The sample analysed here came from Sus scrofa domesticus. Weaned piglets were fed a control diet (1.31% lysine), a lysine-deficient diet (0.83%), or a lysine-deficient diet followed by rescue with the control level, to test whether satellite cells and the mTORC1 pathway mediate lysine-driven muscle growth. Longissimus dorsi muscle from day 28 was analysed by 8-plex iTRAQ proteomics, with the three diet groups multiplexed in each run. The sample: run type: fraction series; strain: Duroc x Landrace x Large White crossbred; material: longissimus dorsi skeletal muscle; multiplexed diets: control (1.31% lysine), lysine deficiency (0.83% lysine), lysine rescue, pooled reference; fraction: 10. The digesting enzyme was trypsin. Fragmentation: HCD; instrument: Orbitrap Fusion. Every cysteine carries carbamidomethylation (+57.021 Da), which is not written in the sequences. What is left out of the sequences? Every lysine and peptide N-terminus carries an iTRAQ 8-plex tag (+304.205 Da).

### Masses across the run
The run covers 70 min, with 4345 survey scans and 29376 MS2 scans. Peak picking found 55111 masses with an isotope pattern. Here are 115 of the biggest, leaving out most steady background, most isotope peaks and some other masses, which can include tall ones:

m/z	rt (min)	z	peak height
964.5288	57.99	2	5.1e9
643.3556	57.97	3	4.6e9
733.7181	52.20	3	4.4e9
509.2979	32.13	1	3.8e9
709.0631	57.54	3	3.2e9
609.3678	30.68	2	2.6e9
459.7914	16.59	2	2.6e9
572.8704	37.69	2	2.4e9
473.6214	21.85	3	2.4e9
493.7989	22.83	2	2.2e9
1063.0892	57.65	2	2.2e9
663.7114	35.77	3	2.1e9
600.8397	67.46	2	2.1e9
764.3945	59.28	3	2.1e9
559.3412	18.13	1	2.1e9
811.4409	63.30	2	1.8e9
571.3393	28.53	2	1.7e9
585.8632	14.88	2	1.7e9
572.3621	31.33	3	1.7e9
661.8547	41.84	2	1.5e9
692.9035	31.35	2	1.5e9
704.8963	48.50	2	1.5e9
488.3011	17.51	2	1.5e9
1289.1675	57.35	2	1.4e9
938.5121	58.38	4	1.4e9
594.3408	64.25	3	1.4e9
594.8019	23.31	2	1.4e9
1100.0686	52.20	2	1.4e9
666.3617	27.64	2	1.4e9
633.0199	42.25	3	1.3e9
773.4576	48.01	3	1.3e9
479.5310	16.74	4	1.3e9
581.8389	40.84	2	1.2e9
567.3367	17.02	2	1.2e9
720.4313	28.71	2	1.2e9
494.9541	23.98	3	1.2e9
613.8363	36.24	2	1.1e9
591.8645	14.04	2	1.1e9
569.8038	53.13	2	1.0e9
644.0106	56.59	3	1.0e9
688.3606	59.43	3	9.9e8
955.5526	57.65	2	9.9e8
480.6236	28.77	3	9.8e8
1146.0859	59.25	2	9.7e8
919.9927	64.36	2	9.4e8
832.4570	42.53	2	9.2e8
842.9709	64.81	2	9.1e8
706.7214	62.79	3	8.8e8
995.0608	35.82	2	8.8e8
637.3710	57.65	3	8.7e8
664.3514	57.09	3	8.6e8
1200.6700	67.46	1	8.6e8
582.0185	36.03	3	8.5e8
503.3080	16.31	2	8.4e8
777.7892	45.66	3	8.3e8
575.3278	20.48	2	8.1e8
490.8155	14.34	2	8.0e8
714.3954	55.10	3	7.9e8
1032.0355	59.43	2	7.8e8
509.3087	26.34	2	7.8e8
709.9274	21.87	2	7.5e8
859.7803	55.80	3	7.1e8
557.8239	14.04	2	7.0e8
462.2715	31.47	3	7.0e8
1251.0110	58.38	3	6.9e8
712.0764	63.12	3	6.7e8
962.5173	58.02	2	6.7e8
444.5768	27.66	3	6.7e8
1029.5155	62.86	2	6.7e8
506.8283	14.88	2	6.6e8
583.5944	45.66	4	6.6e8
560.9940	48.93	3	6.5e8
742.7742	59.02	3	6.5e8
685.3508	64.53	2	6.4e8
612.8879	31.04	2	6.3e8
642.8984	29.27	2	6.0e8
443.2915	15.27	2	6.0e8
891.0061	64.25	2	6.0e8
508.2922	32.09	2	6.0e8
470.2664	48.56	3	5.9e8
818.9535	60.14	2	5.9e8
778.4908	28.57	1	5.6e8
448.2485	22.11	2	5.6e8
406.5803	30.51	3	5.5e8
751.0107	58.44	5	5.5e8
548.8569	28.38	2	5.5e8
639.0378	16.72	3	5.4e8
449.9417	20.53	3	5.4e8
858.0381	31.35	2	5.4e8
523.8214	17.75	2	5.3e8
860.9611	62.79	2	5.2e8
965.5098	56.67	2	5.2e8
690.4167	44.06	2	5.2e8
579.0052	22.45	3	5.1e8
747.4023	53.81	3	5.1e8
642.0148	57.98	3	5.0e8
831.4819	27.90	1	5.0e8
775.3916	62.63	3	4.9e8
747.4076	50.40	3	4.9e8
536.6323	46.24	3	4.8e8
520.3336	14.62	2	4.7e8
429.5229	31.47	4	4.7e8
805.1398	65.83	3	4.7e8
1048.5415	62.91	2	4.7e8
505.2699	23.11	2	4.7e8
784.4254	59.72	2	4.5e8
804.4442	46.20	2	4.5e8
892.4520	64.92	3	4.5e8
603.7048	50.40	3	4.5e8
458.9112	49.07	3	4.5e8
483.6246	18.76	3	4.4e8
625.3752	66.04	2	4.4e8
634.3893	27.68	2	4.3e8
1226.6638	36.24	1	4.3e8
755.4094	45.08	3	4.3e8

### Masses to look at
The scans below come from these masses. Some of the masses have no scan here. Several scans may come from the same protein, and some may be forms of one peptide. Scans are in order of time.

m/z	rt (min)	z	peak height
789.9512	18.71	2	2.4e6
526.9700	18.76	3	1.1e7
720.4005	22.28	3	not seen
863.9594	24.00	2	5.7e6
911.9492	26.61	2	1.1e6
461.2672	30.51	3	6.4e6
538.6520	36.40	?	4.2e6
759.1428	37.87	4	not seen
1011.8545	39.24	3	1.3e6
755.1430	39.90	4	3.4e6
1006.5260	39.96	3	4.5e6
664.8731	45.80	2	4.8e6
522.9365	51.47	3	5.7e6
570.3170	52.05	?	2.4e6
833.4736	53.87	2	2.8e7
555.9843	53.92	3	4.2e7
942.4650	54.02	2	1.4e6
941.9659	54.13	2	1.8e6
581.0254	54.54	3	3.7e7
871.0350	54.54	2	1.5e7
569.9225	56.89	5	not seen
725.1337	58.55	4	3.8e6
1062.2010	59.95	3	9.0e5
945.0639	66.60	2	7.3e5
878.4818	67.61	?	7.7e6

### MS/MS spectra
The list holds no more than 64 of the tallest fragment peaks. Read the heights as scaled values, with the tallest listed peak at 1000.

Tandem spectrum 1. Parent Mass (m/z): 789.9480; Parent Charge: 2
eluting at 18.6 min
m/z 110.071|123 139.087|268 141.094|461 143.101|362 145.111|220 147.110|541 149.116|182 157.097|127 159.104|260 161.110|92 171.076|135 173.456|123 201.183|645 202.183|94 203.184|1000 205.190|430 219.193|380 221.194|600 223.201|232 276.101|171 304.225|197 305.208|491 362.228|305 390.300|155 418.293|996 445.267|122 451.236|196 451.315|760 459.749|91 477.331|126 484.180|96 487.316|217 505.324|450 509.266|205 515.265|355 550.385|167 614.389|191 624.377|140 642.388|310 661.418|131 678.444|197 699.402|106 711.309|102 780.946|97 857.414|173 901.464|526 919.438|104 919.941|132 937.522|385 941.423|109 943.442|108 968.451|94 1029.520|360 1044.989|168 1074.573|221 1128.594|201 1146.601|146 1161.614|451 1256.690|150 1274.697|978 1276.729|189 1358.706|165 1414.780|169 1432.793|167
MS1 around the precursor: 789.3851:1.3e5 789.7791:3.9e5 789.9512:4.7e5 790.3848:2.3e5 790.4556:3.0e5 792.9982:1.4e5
Assignment: LSHGSDQVK
Chance of being right: 0.99
Alternatives: none close
Protein: Hemoglobin subunit alpha (HBA, P01965) (or a close relative)
Peak labels: 110.07 is immonium H; 390.30 is a1; 418.29 is b1; 451.24 is b6²⁺; 451.32 is y1; 477.33 is a2; 487.32 is b2-H2O; 505.32 is b2; 515.27 is b7²⁺; 550.39 is y2; 614.39 is a3; 624.38 is b3-H2O; 642.39 is b3; 661.42 is y3-NH3; 678.44 is y3; 699.40 is b4; 780.95 is prec-H2O²⁺; 901.46 is b6; 937.52 is y6; 1029.52 is b7; 1074.57 is y7; 1128.59 is b8; 1161.61 is y8

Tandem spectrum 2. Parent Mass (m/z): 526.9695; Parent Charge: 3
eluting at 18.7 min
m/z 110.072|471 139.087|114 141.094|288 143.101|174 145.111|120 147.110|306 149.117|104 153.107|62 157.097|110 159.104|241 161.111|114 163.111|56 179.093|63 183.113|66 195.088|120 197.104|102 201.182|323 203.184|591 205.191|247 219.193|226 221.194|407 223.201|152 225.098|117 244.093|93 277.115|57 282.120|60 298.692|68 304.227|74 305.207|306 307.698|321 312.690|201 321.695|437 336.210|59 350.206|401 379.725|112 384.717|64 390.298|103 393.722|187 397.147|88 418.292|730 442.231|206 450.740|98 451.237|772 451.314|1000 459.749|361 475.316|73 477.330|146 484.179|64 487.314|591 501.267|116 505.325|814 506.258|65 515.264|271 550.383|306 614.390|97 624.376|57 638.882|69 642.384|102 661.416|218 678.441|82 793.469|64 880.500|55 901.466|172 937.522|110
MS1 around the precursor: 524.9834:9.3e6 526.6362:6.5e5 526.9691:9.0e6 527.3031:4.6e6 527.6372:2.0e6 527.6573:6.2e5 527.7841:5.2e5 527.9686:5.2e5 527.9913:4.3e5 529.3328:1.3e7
Same neutral mass as scan 1, at another charge and at about the same time. The peaks in common include that scan's b3, b6, b6²⁺, b7²⁺, y1, y2, y3 and y6.
Assignment: LSHGSDQVK
Chance of being right: 0.99
Alternatives: none close
Protein: Hemoglobin subunit alpha (HBA, P01965) (or a close relative)
Peak labels: 110.07 is immonium H; 195.09 is int HG; 197.10 is int SH-CO; 225.10 is int SH; 244.09 is int DQ; 282.12 is int SHG; 312.69 is b3-H2O²⁺; 321.70 is b3²⁺; 350.21 is b4²⁺; 384.72 is b5-H2O²⁺; 390.30 is a1; 393.72 is b5²⁺; 397.15 is int HGSD; 418.29 is b1; 442.23 is b6-H2O²⁺; 451.24 is b6²⁺; 451.31 is y1; 477.33 is a2; 487.31 is b2-H2O; 505.33 is b2; 506.26 is b7-H2O²⁺; 515.26 is b7²⁺; 550.38 is y2; 614.39 is a3; 624.38 is b3-H2O; 642.38 is b3; 661.42 is y3-NH3; 678.44 is y3; 793.47 is y4; 880.50 is y5; 901.47 is b6; 937.52 is y6

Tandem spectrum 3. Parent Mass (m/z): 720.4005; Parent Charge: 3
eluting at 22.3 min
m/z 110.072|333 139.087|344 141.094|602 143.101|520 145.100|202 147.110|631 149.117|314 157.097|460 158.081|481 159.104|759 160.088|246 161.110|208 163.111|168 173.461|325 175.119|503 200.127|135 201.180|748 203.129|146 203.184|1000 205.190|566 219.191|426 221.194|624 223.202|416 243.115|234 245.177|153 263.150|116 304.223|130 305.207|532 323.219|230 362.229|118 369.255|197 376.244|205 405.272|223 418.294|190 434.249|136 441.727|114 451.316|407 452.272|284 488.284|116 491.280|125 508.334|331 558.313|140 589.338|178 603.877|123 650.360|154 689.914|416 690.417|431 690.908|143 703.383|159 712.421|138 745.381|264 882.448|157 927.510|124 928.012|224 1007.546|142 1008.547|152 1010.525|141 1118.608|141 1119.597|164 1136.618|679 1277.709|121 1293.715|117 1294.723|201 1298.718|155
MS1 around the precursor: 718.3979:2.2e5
Assignment: KVGGQAGAHGAEALER
Chance of being right: 0.70
Alternatives: none close
Protein: Hemoglobin subunit alpha (HBA, P01965) (or a close relative), if the peptide is right
Peak labels: 110.07 is immonium H; 175.12 is y1; 369.26 is b1²⁺; 441.73 is y8²⁺; 488.28 is y4; 603.88 is b7²⁺; 745.38 is y7; 882.45 is y8

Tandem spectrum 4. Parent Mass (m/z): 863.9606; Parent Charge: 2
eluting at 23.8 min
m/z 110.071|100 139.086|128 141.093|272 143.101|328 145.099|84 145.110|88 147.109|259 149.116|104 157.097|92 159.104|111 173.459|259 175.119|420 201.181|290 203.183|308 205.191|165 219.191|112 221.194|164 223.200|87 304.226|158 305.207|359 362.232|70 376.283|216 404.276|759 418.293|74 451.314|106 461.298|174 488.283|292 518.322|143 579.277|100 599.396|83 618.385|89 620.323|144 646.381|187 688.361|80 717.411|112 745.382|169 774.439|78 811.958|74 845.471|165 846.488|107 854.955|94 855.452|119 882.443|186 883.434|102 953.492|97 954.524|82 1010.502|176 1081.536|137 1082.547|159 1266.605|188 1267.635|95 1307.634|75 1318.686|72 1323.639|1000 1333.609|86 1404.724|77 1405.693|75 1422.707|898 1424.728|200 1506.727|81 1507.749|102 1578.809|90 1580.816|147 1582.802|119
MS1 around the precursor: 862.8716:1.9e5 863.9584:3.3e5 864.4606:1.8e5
Assignment: VGGQAGAHGAEALER
Chance of being right: 0.99
Alternatives: none close
Protein: Hemoglobin subunit alpha (HBA, P01965) (or a close relative)
Peak labels: 110.07 is immonium H; 175.12 is y1; 376.28 is a1; 404.28 is b1; 461.30 is b2; 488.28 is y4; 518.32 is b3; 618.39 is a4; 620.32 is b11²⁺; 646.38 is b4; 688.36 is y6; 717.41 is b5; 745.38 is y7; 774.44 is b6; 845.47 is b7; 854.96 is prec-H2O²⁺; 855.45 is prec-NH3²⁺; 882.44 is y8; 953.49 is y9; 1010.50 is y10; 1081.54 is y11; 1082.55 is y11 iso1; 1266.61 is y13; 1323.64 is y14

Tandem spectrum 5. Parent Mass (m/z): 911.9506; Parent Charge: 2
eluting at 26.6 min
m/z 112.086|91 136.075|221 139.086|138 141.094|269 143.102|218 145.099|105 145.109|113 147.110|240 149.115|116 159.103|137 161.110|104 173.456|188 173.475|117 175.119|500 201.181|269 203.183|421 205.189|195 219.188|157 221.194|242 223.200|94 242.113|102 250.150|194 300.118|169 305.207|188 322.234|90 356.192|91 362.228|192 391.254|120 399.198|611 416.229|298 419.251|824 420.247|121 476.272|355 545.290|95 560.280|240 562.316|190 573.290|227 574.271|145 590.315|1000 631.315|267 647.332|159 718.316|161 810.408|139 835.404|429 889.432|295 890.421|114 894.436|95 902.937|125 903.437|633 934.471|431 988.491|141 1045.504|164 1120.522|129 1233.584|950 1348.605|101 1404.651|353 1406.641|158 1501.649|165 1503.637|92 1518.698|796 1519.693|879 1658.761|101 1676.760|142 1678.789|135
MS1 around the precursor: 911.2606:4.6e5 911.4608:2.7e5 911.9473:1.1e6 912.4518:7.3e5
Assignment: NGNP[+15.9949]GEVGFAGSP[+15.9949]GAR
Chance of being right: 0.75
Alternatives: none close
Protein: Collagen type V alpha 2 chain (COL5A2, A0A8D0XNT6), if the peptide is right
Peak labels: 112.09 is immonium R-NH3; 175.12 is y1; 242.11 is int P[+15.9949]GA; 300.12 is int P[+15.9949]GE; 391.25 is a1; 399.20 is y4-NH3; 416.23 is y4; 419.25 is b1; 476.27 is b2; 560.28 is y6; 562.32 is a3; 573.29 is b3-NH3; 590.32 is b3; 631.32 is y7; 835.40 is y9; 889.43 is b6; 902.94 is prec-H2O²⁺; 903.44 is prec-NH3²⁺; 934.47 is y10; 988.49 is b7; 1045.50 is b8; 1120.52 is y12; 1233.58 is y13; 1404.65 is y15

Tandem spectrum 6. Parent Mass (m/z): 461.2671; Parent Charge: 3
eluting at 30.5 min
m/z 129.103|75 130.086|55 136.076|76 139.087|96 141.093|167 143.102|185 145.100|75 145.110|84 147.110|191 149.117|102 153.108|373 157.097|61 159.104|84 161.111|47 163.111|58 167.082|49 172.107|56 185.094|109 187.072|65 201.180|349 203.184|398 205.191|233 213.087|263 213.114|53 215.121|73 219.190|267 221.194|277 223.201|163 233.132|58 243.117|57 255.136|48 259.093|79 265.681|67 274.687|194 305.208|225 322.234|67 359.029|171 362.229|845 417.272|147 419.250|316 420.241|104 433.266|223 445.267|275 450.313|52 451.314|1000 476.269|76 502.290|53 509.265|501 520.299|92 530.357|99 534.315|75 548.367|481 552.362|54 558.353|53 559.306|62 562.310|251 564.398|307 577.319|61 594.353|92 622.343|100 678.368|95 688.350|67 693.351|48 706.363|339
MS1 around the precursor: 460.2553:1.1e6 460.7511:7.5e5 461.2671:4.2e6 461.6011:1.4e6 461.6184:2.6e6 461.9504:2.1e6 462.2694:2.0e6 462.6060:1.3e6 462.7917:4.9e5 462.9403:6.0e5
Assignment: GGPGSDGPK as its M+2 isotope
Chance of being right: 0.55
Alternatives: GM[+15.9949]LPDPK (confidence 0.10)
Another sequence also explains some of the peaks.
Protein: Collagen alpha-2(VI) chain (A0A480W6C8), if the peptide is right
Peak labels for the first candidate: 274.69 is y2²⁺; 305.21 is tag ion; 362.23 is b1; 419.25 is b2; 451.31 is y1; 530.36 is y2-H2O; 548.37 is y2

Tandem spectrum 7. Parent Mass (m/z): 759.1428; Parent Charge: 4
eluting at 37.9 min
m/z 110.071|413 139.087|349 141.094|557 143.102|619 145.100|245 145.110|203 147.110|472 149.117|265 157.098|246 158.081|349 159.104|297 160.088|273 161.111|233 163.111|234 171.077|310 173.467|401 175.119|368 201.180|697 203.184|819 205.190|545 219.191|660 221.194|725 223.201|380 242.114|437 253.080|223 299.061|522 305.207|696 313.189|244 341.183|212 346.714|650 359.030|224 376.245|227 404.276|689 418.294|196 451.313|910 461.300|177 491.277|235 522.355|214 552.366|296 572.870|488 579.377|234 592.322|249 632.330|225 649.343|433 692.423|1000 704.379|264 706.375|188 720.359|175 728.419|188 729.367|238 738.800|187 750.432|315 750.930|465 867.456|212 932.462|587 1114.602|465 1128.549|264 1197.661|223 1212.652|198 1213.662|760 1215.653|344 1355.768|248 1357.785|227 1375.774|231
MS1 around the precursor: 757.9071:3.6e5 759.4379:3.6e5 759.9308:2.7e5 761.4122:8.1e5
Assignment: GETGP[+15.9949]P[+15.9949]GPVGSQGLP[+15.9949]GAVGTDGTP[+15.9949]GAK
Chance of being right: 0.35
Alternatives: none close
Protein: Collagen type V alpha 2 chain (COL5A2, A0A8D0XNT6), if the peptide is right
Peak labels: 346.71 is y4²⁺; 451.31 is y1; 491.28 is b2; 522.36 is y2; 579.38 is y3; 592.32 is b3; 649.34 is b4; 692.42 is y4; 932.46 is b7

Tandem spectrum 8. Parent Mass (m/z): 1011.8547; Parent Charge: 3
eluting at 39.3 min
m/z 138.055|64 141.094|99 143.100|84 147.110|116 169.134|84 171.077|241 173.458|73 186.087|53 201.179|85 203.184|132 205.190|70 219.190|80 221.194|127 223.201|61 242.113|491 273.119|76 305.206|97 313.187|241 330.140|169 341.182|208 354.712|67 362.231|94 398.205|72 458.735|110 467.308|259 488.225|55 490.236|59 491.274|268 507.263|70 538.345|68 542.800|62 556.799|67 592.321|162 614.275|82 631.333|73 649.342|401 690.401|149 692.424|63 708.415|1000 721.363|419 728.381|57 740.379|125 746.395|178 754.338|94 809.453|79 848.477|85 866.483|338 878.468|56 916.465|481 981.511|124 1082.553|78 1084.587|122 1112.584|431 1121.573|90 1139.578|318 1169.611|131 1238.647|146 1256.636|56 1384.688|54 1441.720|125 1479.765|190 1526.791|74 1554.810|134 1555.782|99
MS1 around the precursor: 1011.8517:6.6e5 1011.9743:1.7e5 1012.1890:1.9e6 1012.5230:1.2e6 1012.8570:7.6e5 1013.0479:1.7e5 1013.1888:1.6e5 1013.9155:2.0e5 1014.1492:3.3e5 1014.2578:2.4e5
Assignment: none found

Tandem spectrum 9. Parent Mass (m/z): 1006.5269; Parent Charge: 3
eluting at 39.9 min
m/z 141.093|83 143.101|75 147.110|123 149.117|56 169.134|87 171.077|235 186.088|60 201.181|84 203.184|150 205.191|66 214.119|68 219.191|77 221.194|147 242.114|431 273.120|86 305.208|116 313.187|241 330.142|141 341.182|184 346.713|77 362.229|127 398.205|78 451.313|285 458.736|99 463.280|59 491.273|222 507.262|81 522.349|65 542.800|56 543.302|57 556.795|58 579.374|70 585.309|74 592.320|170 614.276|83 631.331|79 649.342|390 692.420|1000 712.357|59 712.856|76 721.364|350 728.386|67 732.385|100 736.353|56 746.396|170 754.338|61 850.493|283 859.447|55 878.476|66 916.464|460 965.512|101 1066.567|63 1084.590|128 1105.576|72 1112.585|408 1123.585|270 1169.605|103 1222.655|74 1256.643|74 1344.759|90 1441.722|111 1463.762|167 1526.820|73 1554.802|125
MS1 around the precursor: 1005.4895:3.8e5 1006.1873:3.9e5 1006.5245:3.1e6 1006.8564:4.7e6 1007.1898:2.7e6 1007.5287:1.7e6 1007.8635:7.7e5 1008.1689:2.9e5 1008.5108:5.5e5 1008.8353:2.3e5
Assignment: GETGPP[+15.9949]GPVGSQGLP[+15.9949]GAVGTDGTP[+15.9949]GAK
Chance of being right: 0.75
Alternatives: none close
Protein: Collagen type V alpha 2 chain (COL5A2, A0A8D0XNT6), if the peptide is right
Peak labels: 171.08 is int P[+15.9949]G; 186.09 is int QG; 242.11 is int P[+15.9949]GA; 273.12 is int GSQ; 330.14 is int GSQG; 341.18 is int PVGS; 346.71 is y4²⁺; 362.23 is b1; 398.21 is int P[+15.9949]GAVG; 451.31 is y1; 463.28 is a2; 491.27 is b2; 522.35 is y2; 579.37 is y3; 592.32 is b3; 631.33 is b4-H2O; 649.34 is b4; 692.42 is y4; 728.39 is b5-H2O; 732.39 is y13²⁺; 746.40 is b5; 850.49 is y6; 859.45 is b6; 916.46 is b7; 965.51 is y7; 1066.57 is y8; 1084.59 is a9; 1105.58 is y9-H2O; 1112.59 is b9; 1123.59 is y9; 1169.61 is b10; 1222.66 is y10; 1256.64 is b11; 1441.72 is b13; 1463.76 is y13; 1554.80 is b14

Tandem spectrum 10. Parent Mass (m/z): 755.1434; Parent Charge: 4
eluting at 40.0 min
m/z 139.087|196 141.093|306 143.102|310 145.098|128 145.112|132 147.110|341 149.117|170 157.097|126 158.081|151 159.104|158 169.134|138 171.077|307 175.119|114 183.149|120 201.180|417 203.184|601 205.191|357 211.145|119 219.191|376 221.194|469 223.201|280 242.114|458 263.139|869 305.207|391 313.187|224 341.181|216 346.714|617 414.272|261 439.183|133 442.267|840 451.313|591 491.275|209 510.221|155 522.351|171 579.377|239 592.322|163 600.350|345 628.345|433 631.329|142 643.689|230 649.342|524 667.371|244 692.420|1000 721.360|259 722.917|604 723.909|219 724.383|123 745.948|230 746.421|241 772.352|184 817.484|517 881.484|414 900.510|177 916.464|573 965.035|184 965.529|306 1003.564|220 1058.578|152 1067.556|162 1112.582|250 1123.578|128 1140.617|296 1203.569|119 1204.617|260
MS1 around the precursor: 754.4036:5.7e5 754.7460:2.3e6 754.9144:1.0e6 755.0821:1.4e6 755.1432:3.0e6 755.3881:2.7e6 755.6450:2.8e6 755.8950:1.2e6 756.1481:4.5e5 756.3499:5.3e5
Assignment: GETGPP[+15.9949]GPVGSQGLP[+15.9949]GAVGTDGTP[+15.9949]GAK
Chance of being right: 0.35
Alternatives: none close
Protein: Collagen type V alpha 2 chain (COL5A2, A0A8D0XNT6), if the peptide is right
Peak labels: 242.11 is int P[+15.9949]GA; 341.18 is int PVGS; 346.71 is y4²⁺; 451.31 is y1; 491.28 is b2; 522.35 is y2; 579.38 is y3; 592.32 is b3; 631.33 is b4-H2O; 649.34 is b4; 692.42 is y4; 916.46 is b7; 965.53 is y7; 1112.58 is b9; 1123.58 is y9; 1204.62 is y24-H2O²⁺

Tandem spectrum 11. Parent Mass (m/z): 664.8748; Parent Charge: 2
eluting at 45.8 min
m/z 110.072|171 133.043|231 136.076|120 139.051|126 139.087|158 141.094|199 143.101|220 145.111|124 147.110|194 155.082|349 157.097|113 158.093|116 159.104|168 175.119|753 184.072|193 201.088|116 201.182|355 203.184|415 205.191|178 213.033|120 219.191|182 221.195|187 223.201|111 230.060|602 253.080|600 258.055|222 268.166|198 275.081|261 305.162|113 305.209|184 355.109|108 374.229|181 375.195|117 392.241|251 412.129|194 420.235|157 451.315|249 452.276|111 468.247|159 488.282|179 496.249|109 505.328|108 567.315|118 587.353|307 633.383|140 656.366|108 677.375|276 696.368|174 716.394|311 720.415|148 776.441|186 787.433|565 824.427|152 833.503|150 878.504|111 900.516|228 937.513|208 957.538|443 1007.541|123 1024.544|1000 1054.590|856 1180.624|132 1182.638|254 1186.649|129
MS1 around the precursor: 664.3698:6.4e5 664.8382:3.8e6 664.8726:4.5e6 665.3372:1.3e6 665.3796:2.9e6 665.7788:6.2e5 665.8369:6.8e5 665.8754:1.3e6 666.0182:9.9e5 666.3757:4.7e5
Assignment: SLQSISSFR
Chance of being right: 0.99
Alternatives: none close
Protein: Collagen alpha-2(VI) chain (A0A480W6C8)
Peak labels: 158.09 is y1-NH3; 175.12 is y1; 305.16 is y2-NH3; 392.24 is b1; 496.25 is y4; 505.33 is b2; 633.38 is b3; 656.37 is prec-NH3²⁺; 696.37 is y6; 720.42 is b4; 824.43 is y7; 833.50 is b5; 937.51 is y8

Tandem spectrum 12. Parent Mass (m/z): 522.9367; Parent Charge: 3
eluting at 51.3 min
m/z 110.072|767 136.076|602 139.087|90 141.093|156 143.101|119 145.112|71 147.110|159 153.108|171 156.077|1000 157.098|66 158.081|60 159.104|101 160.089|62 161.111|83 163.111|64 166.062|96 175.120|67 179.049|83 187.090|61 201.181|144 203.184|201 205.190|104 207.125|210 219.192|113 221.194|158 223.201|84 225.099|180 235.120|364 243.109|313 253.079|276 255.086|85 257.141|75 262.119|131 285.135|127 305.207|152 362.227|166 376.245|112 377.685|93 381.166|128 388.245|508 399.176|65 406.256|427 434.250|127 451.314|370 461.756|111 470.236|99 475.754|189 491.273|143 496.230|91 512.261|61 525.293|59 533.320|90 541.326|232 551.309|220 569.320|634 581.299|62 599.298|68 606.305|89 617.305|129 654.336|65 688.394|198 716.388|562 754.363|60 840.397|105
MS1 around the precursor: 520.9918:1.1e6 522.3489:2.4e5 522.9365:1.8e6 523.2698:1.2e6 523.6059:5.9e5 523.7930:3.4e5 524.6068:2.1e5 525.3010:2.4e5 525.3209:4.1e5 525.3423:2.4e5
Assignment: TYFPHFNLSH
Chance of being right: 0.99
Alternatives: none close
Protein: Hemoglobin subunit alpha (HBA, P01965) (or a close relative)
Peak labels: 110.07 is immonium H; 136.08 is immonium Y; 156.08 is y1; 207.13 is int PH-CO; 225.10 is y2-H2O; 235.12 is int PH; 243.11 is y2; 257.14 is int HF-CO; 262.12 is int FN; 285.14 is int HF; 377.69 is y6²⁺; 399.18 is int HFN; 406.26 is b1; 470.24 is y4; 475.75 is b5²⁺; 496.23 is int PHFN; 512.26 is int HFNL; 541.33 is a2; 551.31 is b2-H2O; 569.32 is b2; 599.30 is y5-H2O; 606.31 is b7²⁺; 617.31 is y5; 654.34 is b8-NH3²⁺; 688.39 is a3; 716.39 is b3; 754.36 is y6

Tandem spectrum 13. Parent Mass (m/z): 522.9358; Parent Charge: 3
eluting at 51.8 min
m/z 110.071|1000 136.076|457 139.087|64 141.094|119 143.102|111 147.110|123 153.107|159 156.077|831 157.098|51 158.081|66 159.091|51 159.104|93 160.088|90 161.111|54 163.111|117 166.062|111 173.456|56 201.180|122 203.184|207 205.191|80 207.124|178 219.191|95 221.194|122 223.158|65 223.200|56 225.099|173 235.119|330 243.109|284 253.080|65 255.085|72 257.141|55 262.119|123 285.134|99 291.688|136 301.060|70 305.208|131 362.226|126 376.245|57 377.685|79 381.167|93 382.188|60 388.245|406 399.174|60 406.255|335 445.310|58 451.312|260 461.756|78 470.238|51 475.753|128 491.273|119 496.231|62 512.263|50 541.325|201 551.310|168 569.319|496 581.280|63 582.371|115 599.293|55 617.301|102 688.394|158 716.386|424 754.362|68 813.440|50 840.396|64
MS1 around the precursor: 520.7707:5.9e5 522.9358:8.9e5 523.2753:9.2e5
The same precursor as scan 12 and at about the same time. Shared peaks include scan 12's b3, b5²⁺, y1, y2, y4, y5, y6 and y6²⁺.
Assignment: TYFPHFNLSH
Chance of being right: 0.99
Alternatives: none close
Protein: Hemoglobin subunit alpha (HBA, P01965) (or a close relative)
Peak labels: 110.07 is immonium H; 136.08 is immonium Y; 156.08 is y1; 207.12 is int PH-CO; 225.10 is y2-H2O; 235.12 is int PH; 243.11 is y2; 257.14 is int HF-CO; 262.12 is int FN; 285.13 is int HF; 377.69 is y6²⁺; 382.19 is int FPH; 399.17 is int HFN; 406.26 is b1; 470.24 is y4; 475.75 is b5²⁺; 496.23 is int PHFN; 512.26 is int HFNL; 541.33 is a2; 551.31 is b2-H2O; 569.32 is b2; 581.28 is y9²⁺; 599.29 is y5-H2O; 617.30 is y5; 688.39 is a3; 716.39 is b3; 754.36 is y6; 813.44 is b4

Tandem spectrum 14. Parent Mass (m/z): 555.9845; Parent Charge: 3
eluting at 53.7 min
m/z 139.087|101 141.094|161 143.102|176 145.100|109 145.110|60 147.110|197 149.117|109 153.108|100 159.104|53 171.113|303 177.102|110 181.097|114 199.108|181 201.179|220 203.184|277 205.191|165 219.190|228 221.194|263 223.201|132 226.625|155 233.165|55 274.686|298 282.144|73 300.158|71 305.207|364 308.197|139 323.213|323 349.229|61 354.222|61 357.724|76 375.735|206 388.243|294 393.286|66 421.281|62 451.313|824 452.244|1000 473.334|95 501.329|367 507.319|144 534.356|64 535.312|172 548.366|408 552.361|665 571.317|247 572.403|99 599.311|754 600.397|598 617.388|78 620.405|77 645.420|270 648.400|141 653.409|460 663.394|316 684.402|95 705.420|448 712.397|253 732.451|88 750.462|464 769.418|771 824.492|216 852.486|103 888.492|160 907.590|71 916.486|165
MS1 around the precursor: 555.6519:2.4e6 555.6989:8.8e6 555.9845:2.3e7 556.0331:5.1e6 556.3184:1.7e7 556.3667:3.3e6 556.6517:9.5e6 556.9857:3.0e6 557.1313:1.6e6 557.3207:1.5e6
Assignment: M[+15.9949]FLGFPTTK
Chance of being right: 0.99
Alternatives: none close
Protein: Hemoglobin subunit alpha (HBA, P01965) (or a close relative)
Peak labels: 171.11 is int LG; 181.10 is int PT-H2O; 199.11 is int PT; 375.74 is y4²⁺; 451.31 is y1; 452.24 is b1; 534.36 is y2-H2O; 535.31 is b2-CH4SO; 552.36 is y2; 571.32 is a2; 599.31 is b2; 648.40 is b3-CH4SO; 653.41 is y3; 684.40 is a3; 705.42 is b4-CH4SO; 712.40 is b3; 732.45 is y4-H2O; 750.46 is y4; 769.42 is b4; 852.49 is b5-CH4SO; 888.49 is a5; 916.49 is b5

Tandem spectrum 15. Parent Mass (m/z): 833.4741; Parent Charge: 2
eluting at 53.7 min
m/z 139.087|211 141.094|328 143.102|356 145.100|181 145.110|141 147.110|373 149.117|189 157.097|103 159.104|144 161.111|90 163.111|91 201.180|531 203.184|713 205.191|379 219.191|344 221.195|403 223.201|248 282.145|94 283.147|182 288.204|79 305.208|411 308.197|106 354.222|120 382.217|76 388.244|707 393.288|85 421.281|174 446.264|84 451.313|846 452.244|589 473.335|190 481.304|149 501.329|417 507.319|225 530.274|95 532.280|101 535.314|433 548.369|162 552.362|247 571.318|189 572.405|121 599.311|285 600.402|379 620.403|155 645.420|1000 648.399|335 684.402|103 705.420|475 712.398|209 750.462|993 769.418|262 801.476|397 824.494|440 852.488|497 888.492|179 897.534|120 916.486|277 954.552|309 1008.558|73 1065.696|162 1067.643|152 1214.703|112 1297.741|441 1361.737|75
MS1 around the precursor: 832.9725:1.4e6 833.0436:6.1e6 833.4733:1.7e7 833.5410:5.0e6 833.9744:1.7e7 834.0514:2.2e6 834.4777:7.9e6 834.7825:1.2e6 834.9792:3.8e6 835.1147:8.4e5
Same neutral mass as scan 14, at another charge and at about the same time. The peaks in common include scan 14's b1, b2, b3, b4, b5, y1, y2 and y4.
Assignment: M[+15.9949]FLGFPTTK
Chance of being right: 0.99
Alternatives: none close
Protein: Hemoglobin subunit alpha (HBA, P01965) (or a close relative)
Peak labels: 451.31 is y1; 452.24 is b1; 535.31 is b2-CH4SO; 552.36 is y2; 571.32 is a2; 599.31 is b2; 648.40 is b3-CH4SO; 684.40 is a3; 705.42 is b4-CH4SO; 712.40 is b3; 750.46 is y4; 769.42 is b4; 801.48 is prec-CH4SO²⁺; 852.49 is b5-CH4SO; 888.49 is a5; 897.53 is y5; 916.49 is b5; 954.55 is y6; 1067.64 is y7; 1214.70 is y8

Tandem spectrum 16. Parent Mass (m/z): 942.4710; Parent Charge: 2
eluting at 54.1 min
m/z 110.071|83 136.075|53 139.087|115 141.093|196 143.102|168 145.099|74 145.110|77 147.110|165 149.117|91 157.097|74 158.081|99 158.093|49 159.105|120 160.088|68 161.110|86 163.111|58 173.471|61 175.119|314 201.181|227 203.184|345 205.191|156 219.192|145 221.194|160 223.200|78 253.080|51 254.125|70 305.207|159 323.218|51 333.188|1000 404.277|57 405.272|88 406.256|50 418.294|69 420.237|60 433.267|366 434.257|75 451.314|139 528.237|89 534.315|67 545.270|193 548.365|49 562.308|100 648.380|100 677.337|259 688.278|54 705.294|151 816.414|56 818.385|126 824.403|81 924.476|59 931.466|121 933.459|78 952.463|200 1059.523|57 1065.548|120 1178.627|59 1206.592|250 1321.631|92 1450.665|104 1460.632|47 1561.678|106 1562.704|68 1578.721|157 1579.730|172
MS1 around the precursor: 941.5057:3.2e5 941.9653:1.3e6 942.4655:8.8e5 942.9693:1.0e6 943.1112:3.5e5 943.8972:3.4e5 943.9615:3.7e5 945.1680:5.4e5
Assignment: QEDFQLLCPDGTR as its M+1 isotope
Chance of being right: 0.99
Alternatives: none close
Protein: Inhibitor of carbonic anhydrase (INHCA, Q29545)
Peak labels: 158.09 is y1-NH3; 175.12 is y1; 333.19 is y3; 405.27 is a1; 433.27 is b1; 528.24 is y5-NH3; 534.32 is a2; 545.27 is y5; 562.31 is b2; 677.34 is b3; 688.28 is y6-NH3; 705.29 is y6; 818.39 is y7; 824.40 is b4; 924.48 is a5; 931.47 is y8; 933.46 is prec-NH3²⁺; 952.46 is b5; 1059.52 is y9; 1065.55 is b6; 1178.63 is b7; 1206.59 is y10; 1321.63 is y11; 1450.67 is y12

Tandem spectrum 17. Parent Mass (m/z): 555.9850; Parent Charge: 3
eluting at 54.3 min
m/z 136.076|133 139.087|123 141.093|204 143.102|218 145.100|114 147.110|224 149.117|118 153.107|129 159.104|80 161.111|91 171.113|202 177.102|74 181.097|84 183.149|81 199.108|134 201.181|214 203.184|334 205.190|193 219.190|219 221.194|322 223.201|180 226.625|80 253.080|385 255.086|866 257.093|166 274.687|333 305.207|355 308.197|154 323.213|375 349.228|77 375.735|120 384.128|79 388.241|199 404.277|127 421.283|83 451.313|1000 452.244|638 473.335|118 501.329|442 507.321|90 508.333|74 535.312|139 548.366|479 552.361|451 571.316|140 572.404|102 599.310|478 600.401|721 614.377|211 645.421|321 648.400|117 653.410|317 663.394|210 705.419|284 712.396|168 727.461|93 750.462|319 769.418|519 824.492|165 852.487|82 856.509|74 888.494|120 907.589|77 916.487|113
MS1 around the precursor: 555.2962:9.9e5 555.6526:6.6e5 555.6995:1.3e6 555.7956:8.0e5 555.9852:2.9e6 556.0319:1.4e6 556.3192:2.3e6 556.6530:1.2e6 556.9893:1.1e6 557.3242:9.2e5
Same neutral mass as scan 15, at another charge. Recurring here: scan 15's b1, b2, b3, b4, b5, y1, y2 and y4.
Assignment: M[+15.9949]FLGFPTTK
Chance of being right: 0.99
Alternatives: none close
Protein: Hemoglobin subunit alpha (HBA, P01965) (or a close relative)
Peak labels: 375.74 is y4²⁺; 451.31 is y1; 452.24 is b1; 535.31 is b2-CH4SO; 552.36 is y2; 571.32 is a2; 599.31 is b2; 648.40 is b3-CH4SO; 653.41 is y3; 705.42 is b4-CH4SO; 712.40 is b3; 750.46 is y4; 769.42 is b4; 852.49 is b5-CH4SO; 888.49 is a5; 916.49 is b5

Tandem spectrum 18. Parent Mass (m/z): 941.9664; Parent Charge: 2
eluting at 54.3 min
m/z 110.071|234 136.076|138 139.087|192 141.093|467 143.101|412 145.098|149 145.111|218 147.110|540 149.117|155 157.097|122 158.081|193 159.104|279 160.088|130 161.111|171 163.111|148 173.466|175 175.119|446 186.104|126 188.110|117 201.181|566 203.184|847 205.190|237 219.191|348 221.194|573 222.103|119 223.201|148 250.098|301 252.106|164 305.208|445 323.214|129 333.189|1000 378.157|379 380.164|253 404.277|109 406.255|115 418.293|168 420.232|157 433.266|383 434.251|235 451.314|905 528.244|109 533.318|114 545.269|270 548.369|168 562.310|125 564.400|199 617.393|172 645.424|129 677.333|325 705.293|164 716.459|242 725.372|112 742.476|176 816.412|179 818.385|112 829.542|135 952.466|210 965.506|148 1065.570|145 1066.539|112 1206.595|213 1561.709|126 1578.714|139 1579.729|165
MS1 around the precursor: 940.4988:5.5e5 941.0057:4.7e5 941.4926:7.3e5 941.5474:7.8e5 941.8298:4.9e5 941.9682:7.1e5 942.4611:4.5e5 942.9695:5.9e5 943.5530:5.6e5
Assignment: QEDFQLLCPDGTR
Chance of being right: 0.99
Alternatives: none close
Protein: Inhibitor of carbonic anhydrase (INHCA, Q29545)
Peak labels: 175.12 is y1; 333.19 is y3; 433.27 is b1; 528.24 is y5-NH3; 545.27 is y5; 562.31 is b2; 677.33 is b3; 705.29 is y6; 818.39 is y7; 952.47 is b5; 1065.57 is b6; 1206.60 is y10

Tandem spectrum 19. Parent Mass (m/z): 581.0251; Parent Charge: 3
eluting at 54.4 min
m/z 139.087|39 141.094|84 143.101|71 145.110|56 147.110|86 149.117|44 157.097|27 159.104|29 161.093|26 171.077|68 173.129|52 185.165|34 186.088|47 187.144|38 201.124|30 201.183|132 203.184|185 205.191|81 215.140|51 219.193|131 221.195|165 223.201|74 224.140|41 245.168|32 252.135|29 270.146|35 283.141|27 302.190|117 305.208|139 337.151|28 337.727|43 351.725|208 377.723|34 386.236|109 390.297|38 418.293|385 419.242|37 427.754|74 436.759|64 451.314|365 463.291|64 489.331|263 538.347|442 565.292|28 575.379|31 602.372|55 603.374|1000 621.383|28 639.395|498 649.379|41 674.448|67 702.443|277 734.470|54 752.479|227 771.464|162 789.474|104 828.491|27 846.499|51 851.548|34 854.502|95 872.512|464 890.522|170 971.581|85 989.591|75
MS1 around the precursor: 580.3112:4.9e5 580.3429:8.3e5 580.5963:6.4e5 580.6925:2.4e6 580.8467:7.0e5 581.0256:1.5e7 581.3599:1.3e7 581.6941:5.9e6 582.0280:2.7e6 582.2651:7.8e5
Assignment: LANVSTVLTSK
Chance of being right: 0.99
Alternatives: none close
Protein: Hemoglobin subunit alpha (HBA, P01965) (or a close relative)
Peak labels: 173.13 is int TV-CO; 186.09 is int AN; 187.14 is int LT-CO; 201.12 is int TV; 215.14 is int LT; 390.30 is a1; 418.29 is b1; 451.31 is y1; 489.33 is b2; 538.35 is y2; 575.38 is a3; 603.37 is b3; 621.38 is y3-H2O; 639.40 is y3; 674.45 is a4; 702.44 is b4; 734.47 is y4-H2O; 752.48 is y4; 771.46 is b5-H2O; 789.47 is b5; 851.55 is y5; 872.51 is b6-H2O; 890.52 is b6; 971.58 is b7-H2O; 989.59 is b7

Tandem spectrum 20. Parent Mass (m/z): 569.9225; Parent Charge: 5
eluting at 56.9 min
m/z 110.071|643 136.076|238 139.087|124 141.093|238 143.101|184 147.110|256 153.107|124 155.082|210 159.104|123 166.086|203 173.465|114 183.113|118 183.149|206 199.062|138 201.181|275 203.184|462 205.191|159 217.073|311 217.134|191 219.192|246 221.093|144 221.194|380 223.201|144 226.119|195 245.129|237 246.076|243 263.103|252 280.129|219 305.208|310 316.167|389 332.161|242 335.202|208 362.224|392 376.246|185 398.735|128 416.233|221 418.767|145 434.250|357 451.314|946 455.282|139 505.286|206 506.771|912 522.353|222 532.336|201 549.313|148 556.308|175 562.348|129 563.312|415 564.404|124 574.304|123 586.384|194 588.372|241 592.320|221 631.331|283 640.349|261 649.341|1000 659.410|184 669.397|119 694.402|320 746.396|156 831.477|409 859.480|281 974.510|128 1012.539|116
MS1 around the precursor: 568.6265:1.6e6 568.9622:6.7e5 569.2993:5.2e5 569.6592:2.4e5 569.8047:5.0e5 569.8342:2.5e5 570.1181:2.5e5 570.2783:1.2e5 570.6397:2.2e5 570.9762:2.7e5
Assignment: AVGHLDDLPGALSALSDLHAHK
Chance of being right: 0.99
Alternatives: none close
Protein: Hemoglobin subunit alpha (HBA, P01965) (or a close relative)
Peak labels: 110.07 is immonium H; 226.12 is int PGA; 335.20 is b4²⁺; 376.25 is b1; 398.74 is y4²⁺; 451.31 is y1; 455.28 is y5²⁺; 506.77 is b7²⁺; 532.34 is b3; 556.31 is y7²⁺; 563.31 is b8²⁺; 588.37 is y2; 640.35 is b10²⁺; 659.41 is y3; 669.40 is b4; 1012.54 is b7

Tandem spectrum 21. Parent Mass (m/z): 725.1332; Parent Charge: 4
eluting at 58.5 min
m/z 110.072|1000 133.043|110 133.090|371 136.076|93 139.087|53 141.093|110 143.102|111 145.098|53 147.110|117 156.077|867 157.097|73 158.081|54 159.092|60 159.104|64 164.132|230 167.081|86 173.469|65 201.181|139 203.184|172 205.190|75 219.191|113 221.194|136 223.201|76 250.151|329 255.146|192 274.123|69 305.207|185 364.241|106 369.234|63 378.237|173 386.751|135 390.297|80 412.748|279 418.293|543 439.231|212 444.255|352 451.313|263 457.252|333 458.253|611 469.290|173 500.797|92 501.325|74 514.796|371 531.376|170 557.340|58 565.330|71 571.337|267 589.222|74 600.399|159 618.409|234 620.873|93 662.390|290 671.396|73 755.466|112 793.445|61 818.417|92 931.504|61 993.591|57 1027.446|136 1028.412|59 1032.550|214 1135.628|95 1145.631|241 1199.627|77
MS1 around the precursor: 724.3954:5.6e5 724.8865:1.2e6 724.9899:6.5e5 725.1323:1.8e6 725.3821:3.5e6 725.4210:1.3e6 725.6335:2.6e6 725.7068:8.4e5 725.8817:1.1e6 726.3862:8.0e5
Assignment: LLSHCLLVTLAAHHPDDFNPSVH
Chance of being right: 0.99
Alternatives: none close
Protein: Hemoglobin subunit alpha (HBA, P01965) (or a close relative)
Peak labels: 110.07 is immonium H; 133.04 is immonium C(cam); 156.08 is y1; 255.15 is y2; 274.12 is int CL; 369.23 is b4-H2O²⁺; 378.24 is b4²⁺; 390.30 is a1; 418.29 is b1; 439.23 is y4; 458.25 is b5²⁺; 514.80 is b6²⁺; 531.38 is b2; 571.34 is b7²⁺; 589.22 is int PDDFN; 600.40 is b3-H2O; 618.41 is b3; 620.87 is b8²⁺; 662.39 is b9-H2O²⁺; 671.40 is b9²⁺; 755.47 is b4; 1027.45 is y9

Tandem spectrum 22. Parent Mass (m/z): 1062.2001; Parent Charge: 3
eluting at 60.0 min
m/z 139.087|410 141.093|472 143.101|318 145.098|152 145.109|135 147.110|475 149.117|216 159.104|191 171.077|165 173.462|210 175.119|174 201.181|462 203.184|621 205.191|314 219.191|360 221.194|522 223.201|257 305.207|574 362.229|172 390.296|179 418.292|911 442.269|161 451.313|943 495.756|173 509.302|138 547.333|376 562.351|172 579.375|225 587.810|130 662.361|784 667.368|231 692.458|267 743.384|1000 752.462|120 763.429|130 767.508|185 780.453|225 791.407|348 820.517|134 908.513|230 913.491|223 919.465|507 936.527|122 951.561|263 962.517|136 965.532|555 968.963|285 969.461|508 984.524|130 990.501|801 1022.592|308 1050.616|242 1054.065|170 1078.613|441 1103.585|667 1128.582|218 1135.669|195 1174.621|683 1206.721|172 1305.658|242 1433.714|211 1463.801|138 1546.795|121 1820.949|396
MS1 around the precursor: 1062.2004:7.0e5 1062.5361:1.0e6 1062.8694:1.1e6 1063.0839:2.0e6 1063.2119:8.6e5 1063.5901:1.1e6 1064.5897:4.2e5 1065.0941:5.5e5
Assignment: GFTGLQGLP[+15.9949]GP[+15.9949]P[+15.9949]GPNGEQGSAGIP[+15.9949]GPFGPR
Chance of being right: 0.15
Alternatives: GFTGLQGLP[+15.9949]GPP[+15.9949]GP[+15.9949]NGEQGSAGIP[+15.9949]GPFGPR (confidence 0.15)
Positional isomers that this scan does not fully resolve.
Protein: Collagen type V alpha 2 chain (COL5A2, A0A8D0XNT6), if the peptide is right
Peak labels for the first candidate: 175.12 is y1; 362.23 is b1; 509.30 is b2; 667.37 is b4; 743.38 is y7; 752.46 is a5; 780.45 is b5; 908.51 is b6; 913.49 is y9; 965.53 is b7; 968.96 is y20²⁺; 969.46 is y20²⁺ iso1; 984.52 is y10; 1078.61 is b8; 1128.58 is y12; 1174.62 is b9-NH3

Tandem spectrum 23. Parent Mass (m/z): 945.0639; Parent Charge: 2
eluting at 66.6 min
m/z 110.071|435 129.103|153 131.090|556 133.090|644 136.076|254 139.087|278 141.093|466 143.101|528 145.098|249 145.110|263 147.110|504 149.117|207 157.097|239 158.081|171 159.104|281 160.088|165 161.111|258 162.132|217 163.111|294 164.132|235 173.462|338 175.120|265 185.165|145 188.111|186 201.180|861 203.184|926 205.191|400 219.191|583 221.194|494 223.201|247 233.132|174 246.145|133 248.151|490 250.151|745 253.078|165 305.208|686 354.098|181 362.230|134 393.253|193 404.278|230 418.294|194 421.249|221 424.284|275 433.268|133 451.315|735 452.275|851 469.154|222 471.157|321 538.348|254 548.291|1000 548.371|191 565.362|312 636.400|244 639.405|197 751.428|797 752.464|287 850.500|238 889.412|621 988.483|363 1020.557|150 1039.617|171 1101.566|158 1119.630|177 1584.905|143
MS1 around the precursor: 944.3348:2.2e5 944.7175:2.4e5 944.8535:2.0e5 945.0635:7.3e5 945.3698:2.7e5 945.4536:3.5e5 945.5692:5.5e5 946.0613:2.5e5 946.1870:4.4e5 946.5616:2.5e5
Compared with scan 19, this peptide measures about 148.06 Da heavier. The peaks in common include scan 19's y1, y2 and y3. Shifted by that mass: that scan's b3 to 751.43 (b4 here), b4 to 850.50 (b5 here).
Assignment: FLAN[+0.9840]VSTVLTSK
Chance of being right: 0.99
Alternatives: none close
Protein: Hemoglobin subunit alpha (HBA, P01965) (or a close relative)
Peak labels: 424.28 is a1; 451.32 is y1; 452.28 is b1; 538.35 is y2; 565.36 is b2; 636.40 is b3; 639.41 is y3; 751.43 is b4; 850.50 is b5; 1020.56 is b7-H2O; 1039.62 is y7; 1119.63 is b8-H2O

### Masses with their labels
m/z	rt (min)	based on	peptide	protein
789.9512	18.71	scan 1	LSHGSDQVK	HBA (or a close relative)
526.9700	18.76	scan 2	LSHGSDQVK	HBA (or a close relative)
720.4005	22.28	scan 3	KVGGQAGAHGAEALER (uncertain)	HBA (or a close relative), if the peptide is right
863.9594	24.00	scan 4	VGGQAGAHGAEALER	HBA (or a close relative)
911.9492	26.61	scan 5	NGNP[+15.9949]GEVGFAGSP[+15.9949]GAR (uncertain)	COL5A2, if the peptide is right
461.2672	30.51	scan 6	GGPGSDGPK as its M+2 isotope (uncertain)	Collagen alpha-2(VI) chain (A0A480W6C8), if the peptide is right
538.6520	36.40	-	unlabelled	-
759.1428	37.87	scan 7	GETGP[+15.9949]P[+15.9949]GPVGSQGLP[+15.9949]GAVGTDGTP[+15.9949]GAK (only a guess)	COL5A2, if the peptide is right
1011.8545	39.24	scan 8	unlabelled	-
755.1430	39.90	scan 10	GETGPP[+15.9949]GPVGSQGLP[+15.9949]GAVGTDGTP[+15.9949]GAK (only a guess)	COL5A2, if the peptide is right
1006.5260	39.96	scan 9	GETGPP[+15.9949]GPVGSQGLP[+15.9949]GAVGTDGTP[+15.9949]GAK (uncertain)	COL5A2, if the peptide is right
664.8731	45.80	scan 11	SLQSISSFR	Collagen alpha-2(VI) chain (A0A480W6C8)
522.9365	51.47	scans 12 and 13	TYFPHFNLSH	HBA (or a close relative)
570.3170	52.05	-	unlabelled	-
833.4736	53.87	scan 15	M[+15.9949]FLGFPTTK	HBA (or a close relative)
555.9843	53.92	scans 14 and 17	M[+15.9949]FLGFPTTK	HBA (or a close relative)
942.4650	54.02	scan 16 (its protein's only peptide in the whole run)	QEDFQLLCPDGTR as its M+1 isotope	INHCA (rests on one peptide)
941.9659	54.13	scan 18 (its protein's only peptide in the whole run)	QEDFQLLCPDGTR	INHCA (rests on one peptide)
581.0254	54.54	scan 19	LANVSTVLTSK	HBA (or a close relative)
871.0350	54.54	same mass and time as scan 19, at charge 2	LANVSTVLTSK	HBA (or a close relative)
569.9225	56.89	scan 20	AVGHLDDLPGALSALSDLHAHK	HBA (or a close relative)
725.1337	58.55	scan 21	LLSHCLLVTLAAHHPDDFNPSVH	HBA (or a close relative)
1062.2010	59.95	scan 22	GFTGLQGLP[+15.9949]GP[+15.9949]P[+15.9949]GPNGEQGSAGIP[+15.9949]GPFGPR (only a guess)	COL5A2, if the peptide is right
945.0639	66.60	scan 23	FLAN[+0.9840]VSTVLTSK	HBA (or a close relative)
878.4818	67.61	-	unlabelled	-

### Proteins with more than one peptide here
- Scans 1, 2, 4, 12, 13, 14, 15, 17, 19, 20, 21 and 23: 8 peptides of Hemoglobin subunit alpha (HBA, P01965). These scans cover residues 17-56, 69-90, 100-122 and 128-139 of its 141 residues. Scan 3 may belong here too.